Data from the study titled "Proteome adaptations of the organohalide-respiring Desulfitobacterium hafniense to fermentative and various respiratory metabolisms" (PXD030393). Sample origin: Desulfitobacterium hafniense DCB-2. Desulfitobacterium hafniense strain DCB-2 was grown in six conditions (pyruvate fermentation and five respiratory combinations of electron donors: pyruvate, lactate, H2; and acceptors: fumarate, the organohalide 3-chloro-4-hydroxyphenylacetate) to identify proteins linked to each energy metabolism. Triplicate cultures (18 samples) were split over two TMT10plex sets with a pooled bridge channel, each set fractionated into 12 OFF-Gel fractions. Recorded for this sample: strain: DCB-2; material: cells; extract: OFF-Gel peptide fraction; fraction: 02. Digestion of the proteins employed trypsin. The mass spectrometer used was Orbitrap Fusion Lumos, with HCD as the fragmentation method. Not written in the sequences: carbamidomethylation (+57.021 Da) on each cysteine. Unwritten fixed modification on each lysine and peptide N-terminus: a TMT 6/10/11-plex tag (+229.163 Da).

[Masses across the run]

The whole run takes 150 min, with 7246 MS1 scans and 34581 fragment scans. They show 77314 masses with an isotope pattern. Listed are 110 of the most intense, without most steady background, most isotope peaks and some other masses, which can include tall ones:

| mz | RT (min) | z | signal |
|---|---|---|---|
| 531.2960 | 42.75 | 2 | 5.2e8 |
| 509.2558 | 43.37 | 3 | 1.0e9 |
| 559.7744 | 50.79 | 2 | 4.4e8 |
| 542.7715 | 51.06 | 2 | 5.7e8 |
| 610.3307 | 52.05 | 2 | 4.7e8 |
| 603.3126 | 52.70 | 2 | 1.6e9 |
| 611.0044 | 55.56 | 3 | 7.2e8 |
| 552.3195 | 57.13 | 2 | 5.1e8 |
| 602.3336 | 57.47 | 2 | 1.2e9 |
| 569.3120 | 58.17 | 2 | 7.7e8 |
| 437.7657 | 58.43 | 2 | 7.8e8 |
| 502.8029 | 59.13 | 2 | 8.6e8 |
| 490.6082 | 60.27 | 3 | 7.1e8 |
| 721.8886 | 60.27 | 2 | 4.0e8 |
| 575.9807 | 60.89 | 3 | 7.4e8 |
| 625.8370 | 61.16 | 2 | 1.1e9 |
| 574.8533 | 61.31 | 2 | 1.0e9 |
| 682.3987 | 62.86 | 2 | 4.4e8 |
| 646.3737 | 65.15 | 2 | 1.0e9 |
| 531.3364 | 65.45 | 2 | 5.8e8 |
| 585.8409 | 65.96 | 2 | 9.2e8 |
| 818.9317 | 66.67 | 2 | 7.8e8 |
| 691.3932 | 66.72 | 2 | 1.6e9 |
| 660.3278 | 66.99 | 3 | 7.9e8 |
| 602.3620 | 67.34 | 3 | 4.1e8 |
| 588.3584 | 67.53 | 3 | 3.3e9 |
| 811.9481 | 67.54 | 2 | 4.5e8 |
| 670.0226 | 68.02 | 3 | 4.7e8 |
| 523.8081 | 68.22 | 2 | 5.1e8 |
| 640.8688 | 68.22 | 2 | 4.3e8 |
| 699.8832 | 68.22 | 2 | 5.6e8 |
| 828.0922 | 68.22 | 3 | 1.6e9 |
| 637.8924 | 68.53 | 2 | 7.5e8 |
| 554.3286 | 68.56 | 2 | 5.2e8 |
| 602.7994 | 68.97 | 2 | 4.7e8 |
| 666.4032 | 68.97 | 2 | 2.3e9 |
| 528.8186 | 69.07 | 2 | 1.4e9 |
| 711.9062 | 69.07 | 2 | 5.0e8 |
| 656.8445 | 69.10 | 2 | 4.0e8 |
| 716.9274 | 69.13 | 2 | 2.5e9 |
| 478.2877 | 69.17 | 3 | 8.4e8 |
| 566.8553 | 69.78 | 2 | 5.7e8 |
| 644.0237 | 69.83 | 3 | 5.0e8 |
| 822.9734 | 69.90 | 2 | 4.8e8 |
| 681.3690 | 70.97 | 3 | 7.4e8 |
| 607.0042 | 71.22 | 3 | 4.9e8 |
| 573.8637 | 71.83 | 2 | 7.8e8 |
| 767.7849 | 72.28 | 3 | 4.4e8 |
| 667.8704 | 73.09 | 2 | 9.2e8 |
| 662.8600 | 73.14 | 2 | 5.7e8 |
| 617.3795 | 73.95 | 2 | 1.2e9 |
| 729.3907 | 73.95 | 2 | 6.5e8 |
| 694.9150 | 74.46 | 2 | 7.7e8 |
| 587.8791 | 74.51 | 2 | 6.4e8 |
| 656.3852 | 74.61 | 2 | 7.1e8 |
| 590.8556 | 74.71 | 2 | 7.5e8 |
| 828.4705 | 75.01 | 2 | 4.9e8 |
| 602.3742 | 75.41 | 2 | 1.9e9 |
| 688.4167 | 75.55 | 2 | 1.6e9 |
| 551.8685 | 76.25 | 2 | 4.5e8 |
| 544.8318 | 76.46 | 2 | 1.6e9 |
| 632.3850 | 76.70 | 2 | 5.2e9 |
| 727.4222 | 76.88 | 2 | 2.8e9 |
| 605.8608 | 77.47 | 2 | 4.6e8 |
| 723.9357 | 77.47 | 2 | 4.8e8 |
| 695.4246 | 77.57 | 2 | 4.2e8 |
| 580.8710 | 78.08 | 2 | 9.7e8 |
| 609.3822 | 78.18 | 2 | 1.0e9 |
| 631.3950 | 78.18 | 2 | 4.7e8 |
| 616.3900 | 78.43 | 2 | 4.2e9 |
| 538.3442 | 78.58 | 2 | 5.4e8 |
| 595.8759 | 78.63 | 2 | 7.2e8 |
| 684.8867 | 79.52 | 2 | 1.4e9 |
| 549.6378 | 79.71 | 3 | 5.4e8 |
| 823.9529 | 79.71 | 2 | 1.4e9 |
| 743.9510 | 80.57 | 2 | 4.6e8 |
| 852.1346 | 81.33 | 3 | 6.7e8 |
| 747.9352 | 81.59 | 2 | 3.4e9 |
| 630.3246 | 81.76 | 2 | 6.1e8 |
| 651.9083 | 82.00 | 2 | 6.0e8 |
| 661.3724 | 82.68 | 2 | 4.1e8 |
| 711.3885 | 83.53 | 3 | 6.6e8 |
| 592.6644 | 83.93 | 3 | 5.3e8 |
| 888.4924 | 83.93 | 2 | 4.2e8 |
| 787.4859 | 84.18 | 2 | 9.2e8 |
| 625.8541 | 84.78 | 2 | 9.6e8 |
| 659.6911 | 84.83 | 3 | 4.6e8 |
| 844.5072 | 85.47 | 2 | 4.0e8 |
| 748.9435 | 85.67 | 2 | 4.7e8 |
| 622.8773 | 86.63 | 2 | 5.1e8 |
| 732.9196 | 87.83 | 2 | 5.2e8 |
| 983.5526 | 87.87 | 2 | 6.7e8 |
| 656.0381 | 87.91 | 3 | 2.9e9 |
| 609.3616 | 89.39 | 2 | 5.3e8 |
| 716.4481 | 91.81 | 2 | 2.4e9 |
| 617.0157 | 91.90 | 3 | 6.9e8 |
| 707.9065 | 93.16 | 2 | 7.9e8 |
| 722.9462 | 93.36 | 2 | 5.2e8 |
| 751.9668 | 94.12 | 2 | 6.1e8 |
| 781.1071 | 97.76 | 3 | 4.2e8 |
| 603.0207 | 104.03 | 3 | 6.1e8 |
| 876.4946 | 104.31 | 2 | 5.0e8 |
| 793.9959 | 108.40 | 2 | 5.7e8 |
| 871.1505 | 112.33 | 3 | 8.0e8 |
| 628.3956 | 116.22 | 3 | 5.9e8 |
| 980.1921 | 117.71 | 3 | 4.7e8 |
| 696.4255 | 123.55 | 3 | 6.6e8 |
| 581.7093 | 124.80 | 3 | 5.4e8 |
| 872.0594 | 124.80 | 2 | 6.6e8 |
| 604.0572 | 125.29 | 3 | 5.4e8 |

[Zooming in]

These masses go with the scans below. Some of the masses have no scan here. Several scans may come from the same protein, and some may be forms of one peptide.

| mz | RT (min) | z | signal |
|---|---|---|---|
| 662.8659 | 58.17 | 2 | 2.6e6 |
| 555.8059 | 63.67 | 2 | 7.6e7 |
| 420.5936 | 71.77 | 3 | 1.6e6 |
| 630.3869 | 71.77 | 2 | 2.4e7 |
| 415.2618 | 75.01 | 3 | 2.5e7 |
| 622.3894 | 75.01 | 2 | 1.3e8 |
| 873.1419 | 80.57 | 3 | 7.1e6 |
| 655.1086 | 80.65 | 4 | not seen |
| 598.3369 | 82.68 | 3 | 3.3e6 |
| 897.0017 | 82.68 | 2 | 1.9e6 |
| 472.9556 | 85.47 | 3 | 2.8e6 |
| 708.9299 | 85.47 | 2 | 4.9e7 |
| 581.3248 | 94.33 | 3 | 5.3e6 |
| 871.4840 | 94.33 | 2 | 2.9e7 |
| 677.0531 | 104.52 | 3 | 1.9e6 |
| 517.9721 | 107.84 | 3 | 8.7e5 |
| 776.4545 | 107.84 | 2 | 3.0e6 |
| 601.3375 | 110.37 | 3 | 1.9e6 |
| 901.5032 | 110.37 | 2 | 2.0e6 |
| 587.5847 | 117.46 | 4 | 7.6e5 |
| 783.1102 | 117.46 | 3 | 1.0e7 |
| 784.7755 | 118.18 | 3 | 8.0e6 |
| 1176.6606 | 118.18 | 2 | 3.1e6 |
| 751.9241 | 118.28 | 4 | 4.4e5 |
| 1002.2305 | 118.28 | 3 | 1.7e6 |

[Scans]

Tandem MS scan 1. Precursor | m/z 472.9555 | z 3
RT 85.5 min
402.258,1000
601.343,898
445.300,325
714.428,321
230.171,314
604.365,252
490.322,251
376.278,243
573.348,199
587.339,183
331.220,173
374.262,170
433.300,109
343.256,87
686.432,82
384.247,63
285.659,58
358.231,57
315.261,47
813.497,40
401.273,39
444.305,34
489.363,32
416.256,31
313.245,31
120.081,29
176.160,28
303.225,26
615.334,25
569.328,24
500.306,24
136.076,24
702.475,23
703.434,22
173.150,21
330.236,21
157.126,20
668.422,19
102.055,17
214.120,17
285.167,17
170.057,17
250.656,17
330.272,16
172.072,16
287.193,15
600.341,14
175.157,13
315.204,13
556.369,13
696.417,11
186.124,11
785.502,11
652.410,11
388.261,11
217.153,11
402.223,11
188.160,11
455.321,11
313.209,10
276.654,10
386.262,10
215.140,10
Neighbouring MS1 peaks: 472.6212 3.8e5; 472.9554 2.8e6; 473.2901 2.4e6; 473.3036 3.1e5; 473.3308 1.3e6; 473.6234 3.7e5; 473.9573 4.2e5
Candidates, best first:
1. IEEIVNGGK 99%
Fragment annotation:
| m/z | ion |
|---|---|
| 102.055 | imm(E) |
| 172.072 | NG internal |
| 186.124 | VN-CO internal |
| 214.120 | VN internal |
| 217.153 | y2²⁺ |
| 230.171 | intact tag |
| 315.261 | a1 |
| 343.256 | b1 |
| 376.278 | y1 |
| 433.300 | y2 |
| 444.305 | a2 |
| 490.322 | y3 |
| 573.348 | a3 |
| 587.339 | y4-NH3 |
| 601.343 | b3 |
| 604.365 | y4 |
| 686.432 | a4 |
| 696.417 | b4-H2O |
| 703.434 | y5 |
| 714.428 | b4 |
| 785.502 | a5 |
| 813.497 | b5 |

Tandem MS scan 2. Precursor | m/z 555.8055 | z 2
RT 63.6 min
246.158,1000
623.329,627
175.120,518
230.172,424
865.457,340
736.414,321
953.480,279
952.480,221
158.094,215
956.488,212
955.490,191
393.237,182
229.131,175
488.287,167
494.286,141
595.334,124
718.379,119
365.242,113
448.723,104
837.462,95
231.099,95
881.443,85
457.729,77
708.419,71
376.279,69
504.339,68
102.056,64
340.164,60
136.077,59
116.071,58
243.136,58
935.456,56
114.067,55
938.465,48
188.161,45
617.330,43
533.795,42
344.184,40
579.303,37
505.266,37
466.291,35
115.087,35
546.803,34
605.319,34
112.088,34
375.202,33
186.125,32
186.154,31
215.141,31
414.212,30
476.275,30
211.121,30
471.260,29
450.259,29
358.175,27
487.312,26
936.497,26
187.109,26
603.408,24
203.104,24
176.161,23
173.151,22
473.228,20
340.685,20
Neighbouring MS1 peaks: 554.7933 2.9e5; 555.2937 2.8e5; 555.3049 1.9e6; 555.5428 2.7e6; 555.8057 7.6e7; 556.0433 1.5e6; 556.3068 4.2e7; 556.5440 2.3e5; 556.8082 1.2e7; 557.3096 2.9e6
Candidates, best first:
1. YTELEAR 99%
Fragment annotation:
| m/z | ion |
|---|---|
| 102.056 | imm(E) |
| 112.088 | imm(R-NH3) |
| 136.077 | imm(Y) |
| 158.094 | y1-NH3 |
| 175.120 | y1 |
| 203.104 | TE-CO internal |
| 215.141 | EL-CO internal |
| 229.131 | y2-NH3 |
| 230.172 | intact tag |
| 231.099 | TE internal |
| 243.136 | EL internal |
| 246.158 | y2 |
| 344.184 | TEL internal |
| 358.175 | y3-NH3 |
| 365.242 | a1 |
| 375.202 | y3 |
| 393.237 | b1 |
| 466.291 | a2 |
| 471.260 | y4-NH3 |
| 473.228 | TELE internal |
| 476.275 | b2-H2O |
| 488.287 | y4 |
| 494.286 | b2 |
| 546.803 | prec-H2O²⁺ |
| 595.334 | a3 |
| 605.319 | b3-H2O |
| 617.330 | y5 |
| 623.329 | b3 |
| 708.419 | a4 |
| 718.379 | y6 |
| 736.414 | b4 |
| 837.462 | a5 |
| 865.457 | b5 |
| 936.497 | b6 |

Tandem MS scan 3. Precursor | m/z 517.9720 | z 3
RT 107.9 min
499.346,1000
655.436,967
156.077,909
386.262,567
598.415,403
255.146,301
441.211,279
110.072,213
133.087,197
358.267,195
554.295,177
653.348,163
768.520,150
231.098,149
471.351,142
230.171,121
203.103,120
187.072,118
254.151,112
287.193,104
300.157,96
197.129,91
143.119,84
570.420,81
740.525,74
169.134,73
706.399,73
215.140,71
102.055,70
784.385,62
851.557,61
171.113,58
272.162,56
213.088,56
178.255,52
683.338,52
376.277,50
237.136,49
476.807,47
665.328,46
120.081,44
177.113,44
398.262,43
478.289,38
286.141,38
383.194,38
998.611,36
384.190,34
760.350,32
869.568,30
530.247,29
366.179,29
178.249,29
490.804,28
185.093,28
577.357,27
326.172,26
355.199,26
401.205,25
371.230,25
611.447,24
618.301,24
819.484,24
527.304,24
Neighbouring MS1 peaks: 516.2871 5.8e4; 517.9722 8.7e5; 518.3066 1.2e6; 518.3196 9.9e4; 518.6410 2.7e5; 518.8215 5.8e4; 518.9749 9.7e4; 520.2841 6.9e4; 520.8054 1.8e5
Candidates, best first:
1. GVLVGLTEIGEVH 99%
Fragment annotation:
| m/z | ion |
|---|---|
| 102.055 | imm(E) |
| 110.072 | imm(H) |
| 143.119 | GL-CO internal |
| 156.077 | y1 |
| 171.113 | GL internal |
| 187.072 | GE internal |
| 197.129 | LT-H2O internal |
| 203.103 | TE-CO internal |
| 213.088 | TE-H2O internal |
| 215.140 | LT internal |
| 230.171 | intact tag |
| 231.098 | TE internal |
| 237.136 | y2-H2O |
| 254.151 | GLT-H2O internal |
| 255.146 | y2 |
| 272.162 | GLT internal |
| 286.141 | GEV internal |
| 287.193 | b1 |
| 300.157 | EIG internal |
| 358.267 | a2 |
| 366.179 | y3-H2O |
| 371.230 | VGLT internal |
| 384.190 | y3 |
| 386.262 | b2 |
| 401.205 | GLTE internal |
| 441.211 | y4 |
| 471.351 | a3 |
| 499.346 | b3 |
| 554.295 | y5 |
| 570.420 | a4 |
| 598.415 | b4 |
| 655.436 | b5 |
| 665.328 | y6-H2O |
| 683.338 | y6 |
| 740.525 | a6 |
| 768.520 | b6 |
| 784.385 | y7 |
| 851.557 | b7-H2O |
| 869.568 | b7 |
| 998.611 | b8 |

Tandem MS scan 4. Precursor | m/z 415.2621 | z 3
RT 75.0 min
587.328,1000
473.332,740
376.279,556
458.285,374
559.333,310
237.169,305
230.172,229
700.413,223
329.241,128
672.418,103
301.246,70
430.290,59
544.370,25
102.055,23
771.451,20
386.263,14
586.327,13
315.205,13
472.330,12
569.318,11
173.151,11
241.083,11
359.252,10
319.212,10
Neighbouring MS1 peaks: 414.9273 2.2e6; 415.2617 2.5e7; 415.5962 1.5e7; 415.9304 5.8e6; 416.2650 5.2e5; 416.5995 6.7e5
Candidates, best first:
1. VEELAPK 99%
Fragment annotation:
| m/z | ion |
|---|---|
| 102.055 | imm(E) |
| 230.172 | intact tag |
| 237.169 | y2²⁺ |
| 301.246 | a1 |
| 329.241 | b1 |
| 359.252 | y1-NH3 |
| 376.279 | y1 |
| 430.290 | a2 |
| 458.285 | b2 |
| 473.332 | y2 |
| 544.370 | y3 |
| 559.333 | a3 |
| 569.318 | b3-H2O |
| 587.328 | b3 |
| 672.418 | a4 |
| 700.413 | b4 |
| 771.451 | b5 |

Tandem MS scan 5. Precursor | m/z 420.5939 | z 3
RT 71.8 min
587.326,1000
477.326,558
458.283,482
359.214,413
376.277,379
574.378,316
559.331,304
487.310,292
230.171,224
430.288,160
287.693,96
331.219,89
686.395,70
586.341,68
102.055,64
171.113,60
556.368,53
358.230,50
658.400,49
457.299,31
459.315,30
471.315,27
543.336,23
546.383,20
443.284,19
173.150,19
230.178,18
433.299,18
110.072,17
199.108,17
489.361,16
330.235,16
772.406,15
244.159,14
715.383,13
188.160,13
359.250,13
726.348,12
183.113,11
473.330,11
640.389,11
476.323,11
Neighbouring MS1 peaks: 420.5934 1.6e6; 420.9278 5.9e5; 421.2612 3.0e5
Candidates, best first:
1. EVEVPTK 95%
Fragment annotation:
| m/z | ion |
|---|---|
| 102.055 | imm(E) |
| 171.113 | PT-CO internal |
| 199.108 | PT internal |
| 230.171 | intact tag |
| 287.693 | y3²⁺ |
| 331.219 | a1 |
| 359.214 | b1 |
| 359.250 | y1-NH3 |
| 376.277 | y1 |
| 430.288 | a2 |
| 458.283 | b2 |
| 459.315 | y2-H2O |
| 477.326 | y2 |
| 556.368 | y3-H2O |
| 559.331 | a3 |
| 574.378 | y3 |
| 587.326 | b3 |
| 658.400 | a4 |
| 686.395 | b4 |

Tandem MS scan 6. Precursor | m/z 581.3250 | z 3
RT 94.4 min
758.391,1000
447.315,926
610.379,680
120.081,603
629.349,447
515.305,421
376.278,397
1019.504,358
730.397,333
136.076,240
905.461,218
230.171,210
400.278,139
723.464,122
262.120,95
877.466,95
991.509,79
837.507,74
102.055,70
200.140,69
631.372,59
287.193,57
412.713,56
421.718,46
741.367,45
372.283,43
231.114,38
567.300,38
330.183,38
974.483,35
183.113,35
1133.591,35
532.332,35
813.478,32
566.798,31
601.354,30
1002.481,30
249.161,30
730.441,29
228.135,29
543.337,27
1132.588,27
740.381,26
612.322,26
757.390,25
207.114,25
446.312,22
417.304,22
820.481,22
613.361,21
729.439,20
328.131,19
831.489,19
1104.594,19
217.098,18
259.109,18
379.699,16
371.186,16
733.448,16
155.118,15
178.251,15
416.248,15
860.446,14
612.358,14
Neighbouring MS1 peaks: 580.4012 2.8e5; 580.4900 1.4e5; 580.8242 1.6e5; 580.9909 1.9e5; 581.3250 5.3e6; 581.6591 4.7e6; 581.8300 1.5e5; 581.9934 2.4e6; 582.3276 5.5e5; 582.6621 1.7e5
Candidates, best first:
1. GLDNEFNLYAK 99%
Fragment annotation:
| m/z | ion |
|---|---|
| 102.055 | imm(E) |
| 120.081 | imm(F) |
| 136.076 | imm(Y) |
| 200.140 | NL-CO internal |
| 228.135 | NL internal |
| 230.171 | intact tag |
| 262.120 | FN internal |
| 287.193 | b1 |
| 372.283 | a2 |
| 376.278 | y1 |
| 400.278 | b2 |
| 447.315 | y2 |
| 515.305 | b3 |
| 601.354 | a4 |
| 610.379 | y3 |
| 612.322 | b4-NH3 |
| 629.349 | b4 |
| 723.464 | y4 |
| 730.397 | a5 |
| 740.381 | b5-H2O |
| 741.367 | b5-NH3 |
| 758.391 | b5 |
| 820.481 | y5-NH3 |
| 837.507 | y5 |
| 877.466 | a6 |
| 905.461 | b6 |
| 991.509 | a7 |
| 1002.481 | b7-NH3 |
| 1019.504 | b7 |
| 1104.594 | a8 |
| 1132.588 | b8 |
| 1133.591 | b8 isotope |

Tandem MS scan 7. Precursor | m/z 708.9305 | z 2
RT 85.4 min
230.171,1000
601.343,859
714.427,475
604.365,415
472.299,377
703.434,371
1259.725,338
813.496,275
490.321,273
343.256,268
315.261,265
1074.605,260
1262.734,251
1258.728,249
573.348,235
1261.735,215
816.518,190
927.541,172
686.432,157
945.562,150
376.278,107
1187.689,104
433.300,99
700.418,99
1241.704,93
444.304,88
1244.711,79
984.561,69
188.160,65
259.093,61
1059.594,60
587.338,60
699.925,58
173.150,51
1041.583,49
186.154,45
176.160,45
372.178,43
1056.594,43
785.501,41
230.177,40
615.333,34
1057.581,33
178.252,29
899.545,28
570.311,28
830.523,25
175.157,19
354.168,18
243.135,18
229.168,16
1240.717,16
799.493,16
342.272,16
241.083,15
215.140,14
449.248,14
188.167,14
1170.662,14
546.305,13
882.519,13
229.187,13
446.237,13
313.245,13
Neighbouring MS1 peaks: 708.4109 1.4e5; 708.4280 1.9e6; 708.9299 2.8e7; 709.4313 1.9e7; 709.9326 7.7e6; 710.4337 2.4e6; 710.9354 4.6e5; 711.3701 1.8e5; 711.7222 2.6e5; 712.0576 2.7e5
The same neutral mass as scan 1, in a different charge state and at about the same time. Recurring here: scan 1's b3, b4, b5, y1, y2, y3, y4 and y5.
Candidates, best first:
1. IEEIVNGGK 99%
Fragment annotation:
| m/z | ion |
|---|---|
| 215.140 | EI-CO internal |
| 230.171 | intact tag |
| 241.083 | EE-H2O internal |
| 243.135 | EI internal |
| 259.093 | EE internal |
| 315.261 | a1 |
| 343.256 | b1 |
| 354.168 | EEI-H2O internal |
| 372.178 | EEI internal |
| 376.278 | y1 |
| 433.300 | y2 |
| 444.304 | a2 |
| 472.299 | b2 |
| 490.321 | y3 |
| 573.348 | a3 |
| 587.338 | y4-NH3 |
| 601.343 | b3 |
| 604.365 | y4 |
| 686.432 | a4 |
| 699.925 | prec-H2O²⁺ |
| 700.418 | prec-NH3²⁺ |
| 703.434 | y5 |
| 714.427 | b4 |
| 785.501 | a5 |
| 799.493 | y6-NH3 |
| 813.496 | b5 |
| 816.518 | y6 |
| 899.545 | a6 |
| 927.541 | b6 |
| 945.562 | y7 |
| 984.561 | b7 |
| 1041.583 | b8 |
| 1056.594 | y8-H2O |
| 1057.581 | y8-NH3 |
| 1074.605 | y8 |

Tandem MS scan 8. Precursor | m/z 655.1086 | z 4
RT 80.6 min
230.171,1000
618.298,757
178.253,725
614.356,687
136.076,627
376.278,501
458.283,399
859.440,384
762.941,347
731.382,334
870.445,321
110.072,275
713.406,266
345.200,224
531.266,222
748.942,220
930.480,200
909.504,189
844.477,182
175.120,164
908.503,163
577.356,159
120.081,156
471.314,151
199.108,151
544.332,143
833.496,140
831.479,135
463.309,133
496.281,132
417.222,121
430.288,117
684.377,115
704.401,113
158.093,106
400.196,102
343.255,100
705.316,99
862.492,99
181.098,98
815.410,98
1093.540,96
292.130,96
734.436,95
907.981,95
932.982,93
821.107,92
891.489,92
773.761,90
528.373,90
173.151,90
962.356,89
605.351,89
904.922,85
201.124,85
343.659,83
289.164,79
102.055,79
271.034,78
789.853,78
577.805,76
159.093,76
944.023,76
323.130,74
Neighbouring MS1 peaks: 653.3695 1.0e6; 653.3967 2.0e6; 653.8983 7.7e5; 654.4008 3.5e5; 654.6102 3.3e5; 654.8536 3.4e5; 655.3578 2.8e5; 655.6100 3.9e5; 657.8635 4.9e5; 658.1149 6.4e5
Candidates, best first:
1. DIPEADKPTVYAGAISNQGGR 99%
Fragment annotation:
| m/z | ion |
|---|---|
| 102.055 | imm(E) |
| 136.076 | imm(Y) |
| 158.093 | y1-NH3 |
| 175.120 | y1 |
| 181.098 | PT-H2O internal |
| 199.108 | PT internal |
| 201.124 | TV internal |
| 230.171 | intact tag |
| 289.164 | y3 |
| 292.130 | YAG internal |
| 345.200 | b1 |
| 400.196 | y4-NH3 |
| 417.222 | y4 |
| 430.288 | a2 |
| 458.283 | b2 |
| 531.266 | y5 |
| 544.332 | ADK internal |
| 605.351 | b7-H2O²⁺ |
| 614.356 | b7²⁺ |
| 618.298 | y6 |
| 684.377 | b4 |
| 704.401 | b9-H2O²⁺ |
| 713.406 | b9²⁺ |
| 731.382 | y7 |
| 762.941 | b10²⁺ |
| 844.477 | b11²⁺ |
| 859.440 | y9 |
| 870.445 | b6 |
| 908.503 | b13²⁺ |
| 930.480 | y10 |
| 944.023 | b14²⁺ |
| 1093.540 | y11 |

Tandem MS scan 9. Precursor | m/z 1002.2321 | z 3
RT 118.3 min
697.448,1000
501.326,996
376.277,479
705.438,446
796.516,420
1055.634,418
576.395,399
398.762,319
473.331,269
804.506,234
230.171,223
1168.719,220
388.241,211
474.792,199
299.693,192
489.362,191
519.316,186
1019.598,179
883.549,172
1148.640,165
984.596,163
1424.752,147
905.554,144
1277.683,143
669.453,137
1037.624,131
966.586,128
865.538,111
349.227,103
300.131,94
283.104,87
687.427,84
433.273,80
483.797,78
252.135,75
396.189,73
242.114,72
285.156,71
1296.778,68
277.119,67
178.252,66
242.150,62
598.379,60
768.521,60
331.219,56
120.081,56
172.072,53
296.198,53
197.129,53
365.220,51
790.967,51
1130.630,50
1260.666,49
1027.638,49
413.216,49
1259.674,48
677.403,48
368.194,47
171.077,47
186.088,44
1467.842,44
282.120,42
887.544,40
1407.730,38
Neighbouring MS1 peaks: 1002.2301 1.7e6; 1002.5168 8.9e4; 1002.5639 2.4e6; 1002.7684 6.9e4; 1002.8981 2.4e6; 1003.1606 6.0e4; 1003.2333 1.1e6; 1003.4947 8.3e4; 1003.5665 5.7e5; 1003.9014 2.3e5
Candidates, best first:
1. TGIPVVSTAIQGNLFEENTVESLK 99%
Fragment annotation:
| m/z | ion |
|---|---|
| 120.081 | imm(F) |
| 172.072 | GN internal |
| 186.088 | QG internal |
| 197.129 | PV internal |
| 230.171 | intact tag |
| 242.150 | IQ internal |
| 277.119 | FE internal |
| 285.156 | GNL internal |
| 296.198 | PVV internal |
| 300.131 | QGN internal |
| 331.219 | b1 |
| 376.277 | y1 |
| 388.241 | b2 |
| 413.216 | IQGN internal |
| 473.331 | a3 |
| 489.362 | y2 |
| 501.326 | b3 |
| 576.395 | y3 |
| 598.379 | b4 |
| 669.453 | a5 |
| 687.427 | y4-H2O |
| 697.448 | b5 |
| 705.438 | y4 |
| 768.521 | a6 |
| 796.516 | b6 |
| 804.506 | y5 |
| 865.538 | b7-H2O |
| 883.549 | b7 |
| 887.544 | y6-H2O |
| 905.554 | y6 |
| 966.586 | b8-H2O |
| 984.596 | b8 |
| 1019.598 | y7 |
| 1027.638 | a9 |
| 1037.624 | b9-H2O |
| 1055.634 | b9 |
| 1130.630 | y8-H2O |
| 1148.640 | y8 |
| 1168.719 | b10 |
| 1259.674 | y9-H2O |
| 1260.666 | y9-NH3 |
| 1277.683 | y9 |
| 1296.778 | b11 |
| 1407.730 | y10-NH3 |
| 1424.752 | y10 |
| 1467.842 | b13 |

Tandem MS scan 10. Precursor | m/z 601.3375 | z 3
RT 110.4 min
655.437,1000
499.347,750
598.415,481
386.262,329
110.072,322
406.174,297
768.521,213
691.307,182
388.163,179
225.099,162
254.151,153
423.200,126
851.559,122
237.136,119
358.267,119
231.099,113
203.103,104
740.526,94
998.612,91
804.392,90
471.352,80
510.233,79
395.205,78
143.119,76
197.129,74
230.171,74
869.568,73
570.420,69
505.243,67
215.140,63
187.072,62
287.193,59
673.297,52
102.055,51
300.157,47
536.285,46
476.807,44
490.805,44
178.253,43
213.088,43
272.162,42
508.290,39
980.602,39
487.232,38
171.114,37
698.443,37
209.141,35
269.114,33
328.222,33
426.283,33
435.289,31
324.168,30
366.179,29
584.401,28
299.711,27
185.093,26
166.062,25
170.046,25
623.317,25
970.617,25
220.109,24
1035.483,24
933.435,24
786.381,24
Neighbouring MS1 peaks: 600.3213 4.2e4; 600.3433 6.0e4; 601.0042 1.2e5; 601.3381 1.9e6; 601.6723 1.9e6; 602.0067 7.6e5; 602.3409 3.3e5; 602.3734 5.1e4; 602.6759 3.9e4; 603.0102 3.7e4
Against scan 3, the neutral mass is about 250.10 Da heavier. Shared peaks include that scan's b1, b2, b3, b4, b5, b6, b7 and b8. Moved by the same mass: that scan's y1 to 406.174 (y3 here), y2 to 505.243 (y4 here), y4 to 691.307 (y6 here), y5 to 804.392 (y7 here), y6 to 933.435 (y8 here).
Candidates, best first:
1. GVLVGLTEIGEVHSY 99%
Fragment annotation:
| m/z | ion |
|---|---|
| 102.055 | imm(E) |
| 110.072 | imm(H) |
| 143.119 | GL-CO internal |
| 171.114 | GL internal |
| 187.072 | GE internal |
| 197.129 | LT-H2O internal |
| 203.103 | TE-CO internal |
| 209.141 | VH-CO internal |
| 213.088 | TE-H2O internal |
| 215.140 | LT internal |
| 225.099 | HS internal |
| 230.171 | intact tag |
| 231.099 | TE internal |
| 237.136 | VH internal |
| 254.151 | GLT-H2O internal |
| 269.114 | y2 |
| 272.162 | GLT internal |
| 287.193 | b1 |
| 300.157 | EIG internal |
| 324.168 | VHS internal |
| 358.267 | a2 |
| 366.179 | EVH internal |
| 386.262 | b2 |
| 388.163 | y3-H2O |
| 406.174 | y3 |
| 423.200 | GEVH internal |
| 471.352 | a3 |
| 487.232 | y4-H2O |
| 499.347 | b3 |
| 505.243 | y4 |
| 570.420 | a4 |
| 598.415 | b4 |
| 655.437 | b5 |
| 673.297 | y6-H2O |
| 691.307 | y6 |
| 740.526 | a6 |
| 768.521 | b6 |
| 786.381 | y7-H2O |
| 804.392 | y7 |
| 851.559 | b7-H2O |
| 869.568 | b7 |
| 933.435 | y8 |
| 970.617 | a8 |
| 980.602 | b8-H2O |
| 998.612 | b8 |

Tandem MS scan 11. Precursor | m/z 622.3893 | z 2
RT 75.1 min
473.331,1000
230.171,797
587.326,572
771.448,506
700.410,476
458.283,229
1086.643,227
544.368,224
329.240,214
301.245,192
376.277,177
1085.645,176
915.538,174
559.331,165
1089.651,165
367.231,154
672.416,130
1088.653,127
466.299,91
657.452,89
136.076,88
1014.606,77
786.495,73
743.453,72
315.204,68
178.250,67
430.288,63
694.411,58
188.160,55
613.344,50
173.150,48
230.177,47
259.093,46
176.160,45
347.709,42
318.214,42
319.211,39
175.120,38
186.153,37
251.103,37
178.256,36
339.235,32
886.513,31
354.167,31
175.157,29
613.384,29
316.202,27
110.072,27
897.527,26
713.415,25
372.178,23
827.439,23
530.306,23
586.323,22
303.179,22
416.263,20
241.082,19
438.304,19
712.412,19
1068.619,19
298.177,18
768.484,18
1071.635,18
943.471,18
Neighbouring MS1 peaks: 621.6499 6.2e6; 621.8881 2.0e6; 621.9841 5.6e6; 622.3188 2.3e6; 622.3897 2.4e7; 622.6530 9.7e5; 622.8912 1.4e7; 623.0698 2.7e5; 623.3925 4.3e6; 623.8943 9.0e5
Same neutral mass as scan 4, at another charge and at about the same time. The peaks in common include that scan's b1, b2, b3, b4, b5, y1, y2 and y3.
Candidates, best first:
1. VEELAPK 99%
Fragment annotation:
| m/z | ion |
|---|---|
| 230.171 | intact tag |
| 241.082 | EE-H2O internal |
| 259.093 | EE internal |
| 301.245 | a1 |
| 329.240 | b1 |
| 354.167 | EEL-H2O internal |
| 372.178 | EEL internal |
| 376.277 | y1 |
| 430.288 | a2 |
| 458.283 | b2 |
| 473.331 | y2 |
| 544.368 | y3 |
| 559.331 | a3 |
| 587.326 | b3 |
| 613.384 | prec-H2O²⁺ |
| 657.452 | y4 |
| 672.416 | a4 |
| 700.410 | b4 |
| 743.453 | a5 |
| 768.484 | y5-H2O |
| 771.448 | b5 |
| 786.495 | y5 |
| 897.527 | y6-H2O |
| 915.538 | y6 |

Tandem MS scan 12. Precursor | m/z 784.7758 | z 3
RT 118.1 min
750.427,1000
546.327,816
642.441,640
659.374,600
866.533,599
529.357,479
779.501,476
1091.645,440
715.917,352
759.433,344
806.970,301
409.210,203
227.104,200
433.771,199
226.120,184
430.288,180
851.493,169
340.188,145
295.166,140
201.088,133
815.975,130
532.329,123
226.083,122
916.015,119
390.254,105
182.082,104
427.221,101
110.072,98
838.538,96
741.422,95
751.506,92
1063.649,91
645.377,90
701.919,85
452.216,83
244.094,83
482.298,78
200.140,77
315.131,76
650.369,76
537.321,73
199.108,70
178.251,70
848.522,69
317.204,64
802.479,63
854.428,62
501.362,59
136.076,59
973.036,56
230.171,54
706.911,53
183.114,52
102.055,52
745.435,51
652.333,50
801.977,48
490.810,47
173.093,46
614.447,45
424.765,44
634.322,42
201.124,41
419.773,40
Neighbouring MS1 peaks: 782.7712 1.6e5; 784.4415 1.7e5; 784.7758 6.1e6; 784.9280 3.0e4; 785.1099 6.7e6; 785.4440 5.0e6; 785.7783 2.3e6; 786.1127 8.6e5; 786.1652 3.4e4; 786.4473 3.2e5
Candidates, best first:
1. SLVIHSPQPELSLAENILY 99%
Fragment annotation:
| m/z | ion |
|---|---|
| 102.055 | imm(E) |
| 110.072 | imm(H) |
| 136.076 | imm(Y) |
| 173.093 | AE-CO internal |
| 182.082 | y1 |
| 183.114 | LS-H2O internal |
| 199.108 | PE-CO internal |
| 201.088 | AE internal |
| 201.124 | LS internal |
| 226.083 | EN-H2O internal |
| 226.120 | PQ internal |
| 227.104 | PE internal |
| 230.171 | intact tag |
| 244.094 | EN internal |
| 295.166 | y2 |
| 315.131 | AEN internal |
| 317.204 | b1 |
| 340.188 | PEL internal |
| 390.254 | b5²⁺ |
| 424.765 | b6-H2O²⁺ |
| 427.221 | PELS internal |
| 430.288 | b2 |
| 433.771 | b6²⁺ |
| 452.216 | PQPE internal |
| 482.298 | b7²⁺ |
| 501.362 | a3 |
| 529.357 | b3 |
| 537.321 | b8-H2O²⁺ |
| 546.327 | b8²⁺ |
| 614.447 | a4 |
| 642.441 | b4 |
| 650.369 | b10-H2O²⁺ |
| 652.333 | PQPELS internal |
| 659.374 | b10²⁺ |
| 706.911 | b11-H2O²⁺ |
| 715.917 | b11²⁺ |
| 750.427 | b12-H2O²⁺ |
| 751.506 | a5 |
| 759.433 | b12²⁺ |
| 779.501 | b5 |
| 806.970 | b13-H2O²⁺ |
| 815.975 | b13²⁺ |
| 838.538 | a6 |
| 848.522 | b6-H2O |
| 851.493 | b14²⁺ |
| 866.533 | b6 |
| 916.015 | b15²⁺ |
| 973.036 | b16²⁺ |
| 1063.649 | a8 |
| 1091.645 | b8 |

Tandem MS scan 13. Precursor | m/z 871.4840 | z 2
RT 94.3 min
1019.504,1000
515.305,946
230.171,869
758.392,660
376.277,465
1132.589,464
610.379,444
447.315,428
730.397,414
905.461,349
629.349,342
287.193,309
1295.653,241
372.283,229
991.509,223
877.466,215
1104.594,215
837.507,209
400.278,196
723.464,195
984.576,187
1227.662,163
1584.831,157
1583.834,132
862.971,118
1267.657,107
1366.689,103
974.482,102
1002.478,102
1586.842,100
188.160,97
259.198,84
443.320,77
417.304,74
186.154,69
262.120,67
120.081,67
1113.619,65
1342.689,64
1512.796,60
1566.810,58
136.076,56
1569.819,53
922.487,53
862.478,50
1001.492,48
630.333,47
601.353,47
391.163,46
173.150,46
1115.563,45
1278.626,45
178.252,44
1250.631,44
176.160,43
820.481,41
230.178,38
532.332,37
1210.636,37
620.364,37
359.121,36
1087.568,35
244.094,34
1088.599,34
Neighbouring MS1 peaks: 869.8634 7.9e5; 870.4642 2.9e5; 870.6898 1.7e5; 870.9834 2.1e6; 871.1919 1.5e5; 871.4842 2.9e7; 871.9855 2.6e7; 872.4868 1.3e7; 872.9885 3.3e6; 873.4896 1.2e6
The same neutral mass as scan 6, at another charge and at about the same time. The peaks in common include scan 6's b6, b7, b8, y1, y2, y3, y4 and y5.
Candidates, best first:
1. GLDNEFNLYAK 99%
Fragment annotation:
| m/z | ion |
|---|---|
| 120.081 | imm(F) |
| 136.076 | imm(Y) |
| 230.171 | intact tag |
| 244.094 | NE internal |
| 259.198 | a1 |
| 262.120 | FN internal |
| 287.193 | b1 |
| 359.121 | DNE internal |
| 372.283 | a2 |
| 376.277 | y1 |
| 391.163 | NEF internal |
| 400.278 | b2 |
| 447.315 | y2 |
| 515.305 | b3 |
| 601.353 | a4 |
| 610.379 | y3 |
| 629.349 | b4 |
| 723.464 | y4 |
| 730.397 | a5 |
| 758.392 | b5 |
| 820.481 | y5-NH3 |
| 837.507 | y5 |
| 862.478 | prec-H2O²⁺ |
| 862.971 | prec-NH3²⁺ |
| 877.466 | a6 |
| 905.461 | b6 |
| 984.576 | y6 |
| 991.509 | a7 |
| 1001.492 | b7-H2O |
| 1002.478 | b7-NH3 |
| 1019.504 | b7 |
| 1104.594 | a8 |
| 1113.619 | y7 |
| 1115.563 | b8-NH3 |
| 1132.589 | b8 |
| 1210.636 | y8-NH3 |
| 1227.662 | y8 |
| 1267.657 | a9 |
| 1278.626 | b9-NH3 |
| 1295.653 | b9 |
| 1342.689 | y9 |
| 1366.689 | b10 |

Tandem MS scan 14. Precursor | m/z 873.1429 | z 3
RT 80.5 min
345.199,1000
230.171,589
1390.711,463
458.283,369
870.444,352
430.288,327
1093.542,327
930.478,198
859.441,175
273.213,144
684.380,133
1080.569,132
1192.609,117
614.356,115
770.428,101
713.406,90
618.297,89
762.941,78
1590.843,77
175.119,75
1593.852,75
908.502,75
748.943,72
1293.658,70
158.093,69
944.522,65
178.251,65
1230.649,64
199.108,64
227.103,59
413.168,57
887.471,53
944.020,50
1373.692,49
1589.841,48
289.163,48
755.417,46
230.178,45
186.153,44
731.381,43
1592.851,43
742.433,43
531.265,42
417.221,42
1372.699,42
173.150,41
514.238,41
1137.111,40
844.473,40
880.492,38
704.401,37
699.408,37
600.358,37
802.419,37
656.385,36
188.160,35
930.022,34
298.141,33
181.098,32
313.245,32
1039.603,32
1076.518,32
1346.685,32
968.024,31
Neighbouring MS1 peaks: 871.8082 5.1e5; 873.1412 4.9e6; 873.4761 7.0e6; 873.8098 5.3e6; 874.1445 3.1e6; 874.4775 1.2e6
Same neutral mass as scan 8, at another charge and at about the same time. Recurring here: that scan's y3, y4, y5, y6, y7, y9, y10 and y11.
Candidates, best first:
1. DIPEADKPTVYAGAISNQGGR 99%
Fragment annotation:
| m/z | ion |
|---|---|
| 158.093 | y1-NH3 |
| 175.119 | y1 |
| 181.098 | PT-H2O internal |
| 199.108 | PT internal |
| 227.103 | PE internal |
| 230.171 | intact tag |
| 289.163 | y3 |
| 298.141 | PEA internal |
| 345.199 | b1 |
| 413.168 | PEAD internal |
| 417.221 | y4 |
| 430.288 | a2 |
| 458.283 | b2 |
| 514.238 | y5-NH3 |
| 531.265 | y5 |
| 614.356 | b7²⁺ |
| 618.297 | y6 |
| 656.385 | a4 |
| 684.380 | b4 |
| 704.401 | b9-H2O²⁺ |
| 713.406 | b9²⁺ |
| 731.381 | y7 |
| 755.417 | b5 |
| 762.941 | b10²⁺ |
| 770.428 | PEADK internal |
| 802.419 | y8 |
| 844.473 | b11²⁺ |
| 859.441 | y9 |
| 870.444 | b6 |
| 908.502 | b13²⁺ |
| 930.478 | y10 |
| 944.020 | b14²⁺ |
| 944.522 | b14²⁺ isotope |
| 1076.518 | y11-NH3 |
| 1080.569 | y19²⁺ |
| 1093.542 | y11 |
| 1137.111 | y20²⁺ |
| 1192.609 | y12 |
| 1293.658 | y13 |
| 1372.699 | y14-H2O |
| 1373.692 | y14-NH3 |
| 1390.711 | y14 |

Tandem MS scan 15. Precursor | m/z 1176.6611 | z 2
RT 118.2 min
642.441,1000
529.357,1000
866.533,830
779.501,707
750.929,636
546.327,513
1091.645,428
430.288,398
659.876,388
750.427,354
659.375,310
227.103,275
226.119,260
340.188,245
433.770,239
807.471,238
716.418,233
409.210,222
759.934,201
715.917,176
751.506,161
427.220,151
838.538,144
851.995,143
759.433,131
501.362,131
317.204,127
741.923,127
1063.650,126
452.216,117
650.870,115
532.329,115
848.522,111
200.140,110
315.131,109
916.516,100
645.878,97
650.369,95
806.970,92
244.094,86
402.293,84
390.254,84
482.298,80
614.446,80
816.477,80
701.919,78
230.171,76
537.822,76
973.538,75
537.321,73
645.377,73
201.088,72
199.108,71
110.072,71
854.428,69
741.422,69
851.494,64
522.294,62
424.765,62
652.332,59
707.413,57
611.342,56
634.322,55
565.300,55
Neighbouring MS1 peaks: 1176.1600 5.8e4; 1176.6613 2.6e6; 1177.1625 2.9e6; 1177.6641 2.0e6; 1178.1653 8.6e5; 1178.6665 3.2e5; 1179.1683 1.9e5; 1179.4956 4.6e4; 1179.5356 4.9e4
Same neutral mass as scan 12, at another charge and at about the same time. Recurring here: that scan's b4, b5, b6, b8, b10²⁺, b11²⁺, b12²⁺ and b14²⁺.
Candidates, best first:
1. SLVIHSPQPELSLAENILY 99%
Fragment annotation:
| m/z | ion |
|---|---|
| 110.072 | imm(H) |
| 199.108 | PE-CO internal |
| 201.088 | AE internal |
| 226.119 | PQ internal |
| 227.103 | PE internal |
| 230.171 | intact tag |
| 244.094 | EN internal |
| 315.131 | AEN internal |
| 317.204 | b1 |
| 340.188 | PEL internal |
| 402.293 | a2 |
| 427.220 | PELS internal |
| 430.288 | b2 |
| 452.216 | PQPE internal |
| 501.362 | a3 |
| 522.294 | y4 |
| 529.357 | b3 |
| 565.300 | PQPEL internal |
| 611.342 | PELSLA internal |
| 614.446 | a4 |
| 642.441 | b4 |
| 650.369 | b10-H2O²⁺ |
| 650.870 | b10-H2O²⁺ isotope |
| 652.332 | PQPELS internal |
| 659.375 | b10²⁺ |
| 659.876 | b10²⁺ isotope |
| 715.917 | b11²⁺ |
| 716.418 | b11²⁺ isotope |
| 750.427 | b12-H2O²⁺ |
| 750.929 | b12-H2O²⁺ isotope |
| 751.506 | a5 |
| 759.433 | b12²⁺ |
| 759.934 | b12²⁺ isotope |
| 779.501 | b5 |
| 806.970 | b13-H2O²⁺ |
| 838.538 | a6 |
| 848.522 | b6-H2O |
| 851.494 | b14²⁺ |
| 866.533 | b6 |
| 1063.650 | a8 |
| 1091.645 | b8 |

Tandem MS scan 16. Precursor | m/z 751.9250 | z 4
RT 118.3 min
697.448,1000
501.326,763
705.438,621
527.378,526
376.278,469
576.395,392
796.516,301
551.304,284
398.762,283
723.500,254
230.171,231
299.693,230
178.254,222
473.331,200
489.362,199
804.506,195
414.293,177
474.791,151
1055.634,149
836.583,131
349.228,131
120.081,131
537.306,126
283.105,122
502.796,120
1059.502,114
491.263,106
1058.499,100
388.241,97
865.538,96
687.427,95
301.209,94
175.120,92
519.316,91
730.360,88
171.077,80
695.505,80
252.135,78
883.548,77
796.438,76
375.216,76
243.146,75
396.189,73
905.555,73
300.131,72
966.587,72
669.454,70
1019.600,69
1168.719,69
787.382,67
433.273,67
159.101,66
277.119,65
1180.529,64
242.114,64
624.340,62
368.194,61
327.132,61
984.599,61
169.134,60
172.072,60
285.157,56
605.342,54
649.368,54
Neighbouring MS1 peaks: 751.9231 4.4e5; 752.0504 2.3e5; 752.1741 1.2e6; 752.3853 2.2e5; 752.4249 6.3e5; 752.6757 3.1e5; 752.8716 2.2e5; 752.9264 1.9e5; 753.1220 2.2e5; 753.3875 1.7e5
Same neutral mass as scan 9, at another charge and at about the same time. Recurring here: that scan's b10, y1, y2, y3, y4, y5, y6 and y7.
Candidates, best first:
1. TGIPVVSTAIQGNLFEENTVESLK 99%
Fragment annotation:
| m/z | ion |
|---|---|
| 120.081 | imm(F) |
| 172.072 | GN internal |
| 230.171 | intact tag |
| 277.119 | FE internal |
| 285.157 | GNL internal |
| 300.131 | QGN internal |
| 376.278 | y1 |
| 388.241 | b2 |
| 473.331 | a3 |
| 489.362 | y2 |
| 501.326 | b3 |
| 576.395 | y3 |
| 669.454 | a5 |
| 687.427 | y4-H2O |
| 697.448 | b5 |
| 705.438 | y4 |
| 796.516 | b6 |
| 804.506 | y5 |
| 865.538 | b7-H2O |
| 883.548 | b7 |
| 905.555 | y6 |
| 966.587 | b8-H2O |
| 984.599 | b8 |
| 1019.600 | y7 |
| 1055.634 | b9 |
| 1168.719 | b10 |

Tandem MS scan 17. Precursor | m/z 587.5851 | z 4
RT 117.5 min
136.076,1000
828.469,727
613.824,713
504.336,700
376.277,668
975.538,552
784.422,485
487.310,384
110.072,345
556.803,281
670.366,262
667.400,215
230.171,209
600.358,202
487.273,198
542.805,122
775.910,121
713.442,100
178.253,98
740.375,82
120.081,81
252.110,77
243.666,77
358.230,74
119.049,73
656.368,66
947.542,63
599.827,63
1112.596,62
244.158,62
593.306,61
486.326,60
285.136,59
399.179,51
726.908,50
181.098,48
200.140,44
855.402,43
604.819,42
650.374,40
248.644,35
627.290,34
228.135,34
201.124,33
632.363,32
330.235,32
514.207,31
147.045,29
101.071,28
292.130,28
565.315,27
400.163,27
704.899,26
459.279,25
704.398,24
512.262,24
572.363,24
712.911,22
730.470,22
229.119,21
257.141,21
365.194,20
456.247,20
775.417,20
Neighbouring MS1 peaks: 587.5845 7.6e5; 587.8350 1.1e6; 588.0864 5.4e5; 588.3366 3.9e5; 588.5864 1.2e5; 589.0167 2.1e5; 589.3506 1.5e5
Candidates, best first:
1. QELIDFHNLLDIYQK 99%
Fragment annotation:
| m/z | ion |
|---|---|
| 101.071 | imm(Q) |
| 110.072 | imm(H) |
| 120.081 | imm(F) |
| 136.076 | imm(Y) |
| 200.140 | NL-CO internal |
| 201.124 | ID-CO internal |
| 228.135 | NL internal |
| 229.119 | ID internal |
| 230.171 | intact tag |
| 244.158 | y2-NH3²⁺ |
| 252.110 | HN internal |
| 257.141 | FH-CO internal |
| 285.136 | FH internal |
| 292.130 | YQ internal |
| 330.235 | a1 |
| 358.230 | b1 |
| 365.194 | HNL internal |
| 376.277 | y1 |
| 399.179 | FHN internal |
| 400.163 | DFH internal |
| 456.247 | NLLD internal |
| 459.279 | a2 |
| 486.326 | y2-H2O |
| 487.273 | b2 |
| 487.310 | y2-NH3 |
| 504.336 | y2 |
| 512.262 | FHNL internal |
| 514.207 | DFHN internal |
| 556.803 | b7²⁺ |
| 572.363 | a3 |
| 600.358 | b3 |
| 604.819 | b8-H2O²⁺ |
| 613.824 | b8²⁺ |
| 650.374 | y3-NH3 |
| 667.400 | y3 |
| 670.366 | b9²⁺ |
| 713.442 | b4 |
| 726.908 | b10²⁺ |
| 775.417 | b11-H2O²⁺ |
| 775.910 | b11-NH3²⁺ |
| 784.422 | b11²⁺ |
| 828.469 | b5 |
| 947.542 | a6 |
| 975.538 | b6 |
| 1112.596 | b7 |

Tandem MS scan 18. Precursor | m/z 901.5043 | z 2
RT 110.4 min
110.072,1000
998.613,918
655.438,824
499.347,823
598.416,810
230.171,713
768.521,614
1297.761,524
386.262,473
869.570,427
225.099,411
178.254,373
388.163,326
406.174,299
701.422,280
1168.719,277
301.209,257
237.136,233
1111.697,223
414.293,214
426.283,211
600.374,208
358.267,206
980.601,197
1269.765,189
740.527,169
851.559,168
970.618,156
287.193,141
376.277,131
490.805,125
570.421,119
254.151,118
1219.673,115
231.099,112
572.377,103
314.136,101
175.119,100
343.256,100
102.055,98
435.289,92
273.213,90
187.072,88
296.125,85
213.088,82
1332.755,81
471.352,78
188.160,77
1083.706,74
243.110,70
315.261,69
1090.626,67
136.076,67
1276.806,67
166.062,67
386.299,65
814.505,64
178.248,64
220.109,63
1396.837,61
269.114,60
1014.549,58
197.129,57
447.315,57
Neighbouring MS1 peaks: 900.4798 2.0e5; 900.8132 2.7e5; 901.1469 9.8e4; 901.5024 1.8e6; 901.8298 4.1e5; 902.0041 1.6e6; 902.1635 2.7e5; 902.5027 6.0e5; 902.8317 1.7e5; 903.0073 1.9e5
Same neutral mass as scan 10, in a different charge state and at about the same time. The peaks in common include that scan's b3, b4, b5, b6, b7, b8, y2 and y3.
Candidates, best first:
1. GVLVGLTEIGEVHSY 99%
Fragment annotation:
| m/z | ion |
|---|---|
| 102.055 | imm(E) |
| 110.072 | imm(H) |
| 136.076 | imm(Y) |
| 187.072 | GE internal |
| 213.088 | TE-H2O internal |
| 225.099 | HS internal |
| 230.171 | intact tag |
| 231.099 | TE internal |
| 237.136 | VH internal |
| 269.114 | y2 |
| 287.193 | b1 |
| 358.267 | a2 |
| 386.262 | b2 |
| 388.163 | y3-H2O |
| 406.174 | y3 |
| 471.352 | a3 |
| 499.347 | b3 |
| 570.421 | a4 |
| 598.416 | b4 |
| 655.438 | b5 |
| 740.527 | a6 |
| 768.521 | b6 |
| 851.559 | b7-H2O |
| 869.570 | b7 |
| 970.618 | a8 |
| 980.601 | b8-H2O |
| 998.613 | b8 |
| 1083.706 | a9 |
| 1111.697 | b9 |
| 1168.719 | b10 |
| 1269.765 | a11 |
| 1297.761 | b11 |
| 1396.837 | b12 |

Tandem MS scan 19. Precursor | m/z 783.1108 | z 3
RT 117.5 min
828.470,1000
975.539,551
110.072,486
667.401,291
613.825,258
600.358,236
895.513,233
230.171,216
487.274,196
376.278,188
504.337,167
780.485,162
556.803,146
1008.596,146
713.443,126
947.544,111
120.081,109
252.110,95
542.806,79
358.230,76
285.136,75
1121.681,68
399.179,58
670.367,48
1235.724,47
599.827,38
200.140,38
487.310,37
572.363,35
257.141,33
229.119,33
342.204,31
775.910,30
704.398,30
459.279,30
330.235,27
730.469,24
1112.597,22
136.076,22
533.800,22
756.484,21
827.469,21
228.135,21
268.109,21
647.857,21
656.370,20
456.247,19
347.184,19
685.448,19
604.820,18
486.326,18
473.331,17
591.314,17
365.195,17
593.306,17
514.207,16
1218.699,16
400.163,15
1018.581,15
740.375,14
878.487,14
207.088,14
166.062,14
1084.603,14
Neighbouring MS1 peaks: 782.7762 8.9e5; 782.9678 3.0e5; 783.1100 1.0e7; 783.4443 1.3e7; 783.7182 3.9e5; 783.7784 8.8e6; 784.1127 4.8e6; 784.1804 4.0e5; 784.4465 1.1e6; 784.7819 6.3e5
Same neutral mass as scan 17, at another charge and at about the same time. Shared peaks include that scan's b6, b7, b7²⁺, b8²⁺, b9²⁺, y1, y2 and y3.
Candidates, best first:
1. QELIDFHNLLDIYQK 99%
Fragment annotation:
| m/z | ion |
|---|---|
| 110.072 | imm(H) |
| 120.081 | imm(F) |
| 136.076 | imm(Y) |
| 200.140 | NL-CO internal |
| 228.135 | NL internal |
| 229.119 | ID internal |
| 230.171 | intact tag |
| 252.110 | HN internal |
| 257.141 | FH-CO internal |
| 285.136 | FH internal |
| 330.235 | a1 |
| 342.204 | LID internal |
| 358.230 | b1 |
| 365.195 | HNL internal |
| 376.278 | y1 |
| 399.179 | FHN internal |
| 400.163 | DFH internal |
| 456.247 | NLLD internal |
| 459.279 | a2 |
| 486.326 | y2-H2O |
| 487.274 | b2 |
| 487.310 | y2-NH3 |
| 504.337 | y2 |
| 514.207 | DFHN internal |
| 556.803 | b7²⁺ |
| 572.363 | a3 |
| 600.358 | b3 |
| 604.820 | b8-H2O²⁺ |
| 613.825 | b8²⁺ |
| 667.401 | y3 |
| 670.367 | b9²⁺ |
| 685.448 | a4 |
| 713.443 | b4 |
| 775.910 | b11-NH3²⁺ |
| 780.485 | y4 |
| 828.470 | b5 |
| 878.487 | y5-NH3 |
| 895.513 | y5 |
| 947.544 | a6 |
| 975.539 | b6 |
| 1008.596 | y6 |
| 1084.603 | a7 |
| 1112.597 | b7 |
| 1121.681 | y7 |
| 1218.699 | y8-NH3 |
| 1235.724 | y8 |

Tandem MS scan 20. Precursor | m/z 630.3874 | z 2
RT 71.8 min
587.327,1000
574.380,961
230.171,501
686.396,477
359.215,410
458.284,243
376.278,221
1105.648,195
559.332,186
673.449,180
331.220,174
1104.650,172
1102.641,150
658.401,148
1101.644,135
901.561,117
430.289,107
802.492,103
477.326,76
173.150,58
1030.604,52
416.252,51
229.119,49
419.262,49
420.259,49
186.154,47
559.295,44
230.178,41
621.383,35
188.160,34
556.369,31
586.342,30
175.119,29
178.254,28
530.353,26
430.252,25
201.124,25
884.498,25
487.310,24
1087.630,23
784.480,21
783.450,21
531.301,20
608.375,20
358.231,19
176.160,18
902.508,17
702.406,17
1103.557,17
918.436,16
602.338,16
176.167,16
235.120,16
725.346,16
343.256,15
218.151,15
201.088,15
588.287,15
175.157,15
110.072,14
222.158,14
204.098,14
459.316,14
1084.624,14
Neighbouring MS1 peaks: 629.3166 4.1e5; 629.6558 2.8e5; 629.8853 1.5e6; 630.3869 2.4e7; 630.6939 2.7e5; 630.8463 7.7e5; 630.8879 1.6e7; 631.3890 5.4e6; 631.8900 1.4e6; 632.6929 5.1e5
Same neutral mass as scan 5, at another charge and at about the same time. Recurring here: scan 5's b1, b2, b3, b4, y1, y2 and y3.
Candidates, best first:
1. EVEVPTK 99%
Fragment annotation:
| m/z | ion |
|---|---|
| 201.124 | VE-CO internal |
| 229.119 | VE internal |
| 230.171 | intact tag |
| 331.220 | a1 |
| 359.215 | b1 |
| 376.278 | y1 |
| 430.289 | a2 |
| 458.284 | b2 |
| 459.316 | y2-H2O |
| 477.326 | y2 |
| 556.369 | y3-H2O |
| 559.332 | a3 |
| 574.380 | y3 |
| 587.327 | b3 |
| 621.383 | prec-H2O²⁺ |
| 658.401 | a4 |
| 673.449 | y4 |
| 686.396 | b4 |
| 783.450 | b5 |
| 784.480 | y5-H2O |
| 802.492 | y5 |
| 884.498 | b6 |
| 901.561 | y6 |

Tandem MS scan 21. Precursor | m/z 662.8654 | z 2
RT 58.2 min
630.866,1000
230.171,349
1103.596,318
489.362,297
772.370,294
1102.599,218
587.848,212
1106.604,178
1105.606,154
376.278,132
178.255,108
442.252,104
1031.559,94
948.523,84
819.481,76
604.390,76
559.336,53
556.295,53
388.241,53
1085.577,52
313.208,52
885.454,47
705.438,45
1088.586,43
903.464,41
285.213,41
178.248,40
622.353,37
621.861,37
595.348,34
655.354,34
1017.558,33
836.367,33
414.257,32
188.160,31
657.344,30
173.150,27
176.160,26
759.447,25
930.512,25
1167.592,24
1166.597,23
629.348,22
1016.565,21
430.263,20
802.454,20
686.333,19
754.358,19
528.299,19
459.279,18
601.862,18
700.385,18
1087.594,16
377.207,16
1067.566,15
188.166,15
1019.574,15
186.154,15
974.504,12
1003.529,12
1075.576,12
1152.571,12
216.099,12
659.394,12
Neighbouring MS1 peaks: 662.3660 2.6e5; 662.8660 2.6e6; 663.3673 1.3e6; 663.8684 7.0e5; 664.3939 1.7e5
Candidates, best first:
1. M[+15.9949]ENTDLK 99%
Fragment annotation:
| m/z | ion |
|---|---|
| 230.171 | intact tag |
| 376.278 | y1 |
| 377.207 | b1 |
| 442.252 | b2-CH4SO |
| 489.362 | y2 |
| 556.295 | b3-CH4SO |
| 604.390 | y3 |
| 630.866 | prec-CH4SO²⁺ |
| 657.344 | b4-CH4SO |
| 705.438 | y4 |
| 772.370 | b5-CH4SO |
| 802.454 | y5-NH3 |
| 819.481 | y5 |
| 836.367 | b5 |
| 885.454 | b6-CH4SO |
| 930.512 | y6-H2O |
| 948.523 | y6 |

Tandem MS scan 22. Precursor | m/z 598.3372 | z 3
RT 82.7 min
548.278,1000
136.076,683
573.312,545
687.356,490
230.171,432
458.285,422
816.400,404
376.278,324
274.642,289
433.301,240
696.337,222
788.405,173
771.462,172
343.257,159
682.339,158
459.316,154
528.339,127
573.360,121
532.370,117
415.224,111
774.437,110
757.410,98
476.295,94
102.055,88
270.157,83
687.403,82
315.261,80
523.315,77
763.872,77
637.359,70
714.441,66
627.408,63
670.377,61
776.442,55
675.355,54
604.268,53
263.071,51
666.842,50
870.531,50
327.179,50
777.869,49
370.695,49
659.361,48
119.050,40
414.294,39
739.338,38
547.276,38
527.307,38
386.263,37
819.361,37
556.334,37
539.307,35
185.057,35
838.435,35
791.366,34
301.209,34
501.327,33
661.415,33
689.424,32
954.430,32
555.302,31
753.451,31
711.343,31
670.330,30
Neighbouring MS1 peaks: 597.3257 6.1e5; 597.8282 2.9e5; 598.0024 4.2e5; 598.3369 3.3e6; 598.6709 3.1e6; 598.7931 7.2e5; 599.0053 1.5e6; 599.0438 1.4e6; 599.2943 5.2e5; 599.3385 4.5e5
Candidates, best first:
1. AINVSGVM[+15.9949]DEVGK 99%
Fragment annotation:
| m/z | ion |
|---|---|
| 102.055 | imm(E) |
| 230.171 | intact tag |
| 301.209 | b1 |
| 376.278 | y1 |
| 414.294 | b2 |
| 433.301 | y2 |
| 528.339 | b3 |
| 532.370 | y3 |
| 627.408 | b4 |
| 661.415 | y4 |
| 714.441 | b5 |
| 753.451 | b6-H2O |
| 771.462 | b6 |
| 776.442 | y5 |
| 870.531 | b7 |

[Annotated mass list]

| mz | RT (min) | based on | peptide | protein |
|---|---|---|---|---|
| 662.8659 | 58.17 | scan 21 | M[+15.9949]ENTDLK | Citrate synthase (B8FY79) |
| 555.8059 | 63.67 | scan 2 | YTELEAR | Citrate synthase (B8FY79) |
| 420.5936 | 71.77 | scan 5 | EVEVPTK | Periplasmic binding protein (B8G1N7) |
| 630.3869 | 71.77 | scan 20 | EVEVPTK | Periplasmic binding protein (B8G1N7) |
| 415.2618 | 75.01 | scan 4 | VEELAPK | Citrate synthase (B8FY79) |
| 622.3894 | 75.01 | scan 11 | VEELAPK | Citrate synthase (B8FY79) |
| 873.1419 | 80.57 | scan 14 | DIPEADKPTVYAGAISNQGGR | Periplasmic binding protein (B8G1N7) |
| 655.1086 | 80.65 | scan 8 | DIPEADKPTVYAGAISNQGGR | Periplasmic binding protein (B8G1N7) |
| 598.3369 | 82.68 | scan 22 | AINVSGVM[+15.9949]DEVGK | Periplasmic binding protein (B8G1N7) |
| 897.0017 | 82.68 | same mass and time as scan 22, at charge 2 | AINVSGVM[+15.9949]DEVGK | Periplasmic binding protein (B8G1N7) |
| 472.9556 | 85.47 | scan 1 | IEEIVNGGK | Citrate synthase (B8FY79) |
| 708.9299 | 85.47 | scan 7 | IEEIVNGGK | Citrate synthase (B8FY79) |
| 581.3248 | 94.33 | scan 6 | GLDNEFNLYAK | Citrate synthase (B8FY79) |
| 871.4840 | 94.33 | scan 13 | GLDNEFNLYAK | Citrate synthase (B8FY79) |
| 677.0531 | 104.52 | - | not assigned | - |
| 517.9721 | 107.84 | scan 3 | GVLVGLTEIGEVH | Citrate synthase (B8FY79) |
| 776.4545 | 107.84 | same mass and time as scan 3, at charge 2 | GVLVGLTEIGEVH | Citrate synthase (B8FY79) |
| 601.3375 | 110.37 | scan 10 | GVLVGLTEIGEVHSY | Citrate synthase (B8FY79) |
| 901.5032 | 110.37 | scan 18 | GVLVGLTEIGEVHSY | Citrate synthase (B8FY79) |
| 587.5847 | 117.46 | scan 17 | QELIDFHNLLDIYQK | Citrate synthase (B8FY79) |
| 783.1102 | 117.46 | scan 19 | QELIDFHNLLDIYQK | Citrate synthase (B8FY79) |
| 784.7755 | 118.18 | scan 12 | SLVIHSPQPELSLAENILY | Citrate synthase (B8FY79) |
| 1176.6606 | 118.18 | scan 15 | SLVIHSPQPELSLAENILY | Citrate synthase (B8FY79) |
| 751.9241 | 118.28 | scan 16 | TGIPVVSTAIQGNLFEENTVESLK | Periplasmic binding protein (B8G1N7) |
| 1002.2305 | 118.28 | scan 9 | TGIPVVSTAIQGNLFEENTVESLK | Periplasmic binding protein (B8G1N7) |

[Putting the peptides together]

- Scans 1, 2, 3, 4, 6, 7, 10, 11, 12, 13, 15, 17, 18, 19 and 21: 9 peptides of Citrate synthase (Dhaf_0903, B8FY79). These scans cover residues 1-7, 48-62, 114-128, 202-220, 228-234, 358-375 and 426-434 of its 455 residues.
- Scans 5, 8, 9, 14, 16, 20 and 22: 4 peptides of Periplasmic binding protein (Dhaf_0343, B8G1N7). These scans cover residues 51-57, 150-173, 205-225 and 239-251 of its 373 residues.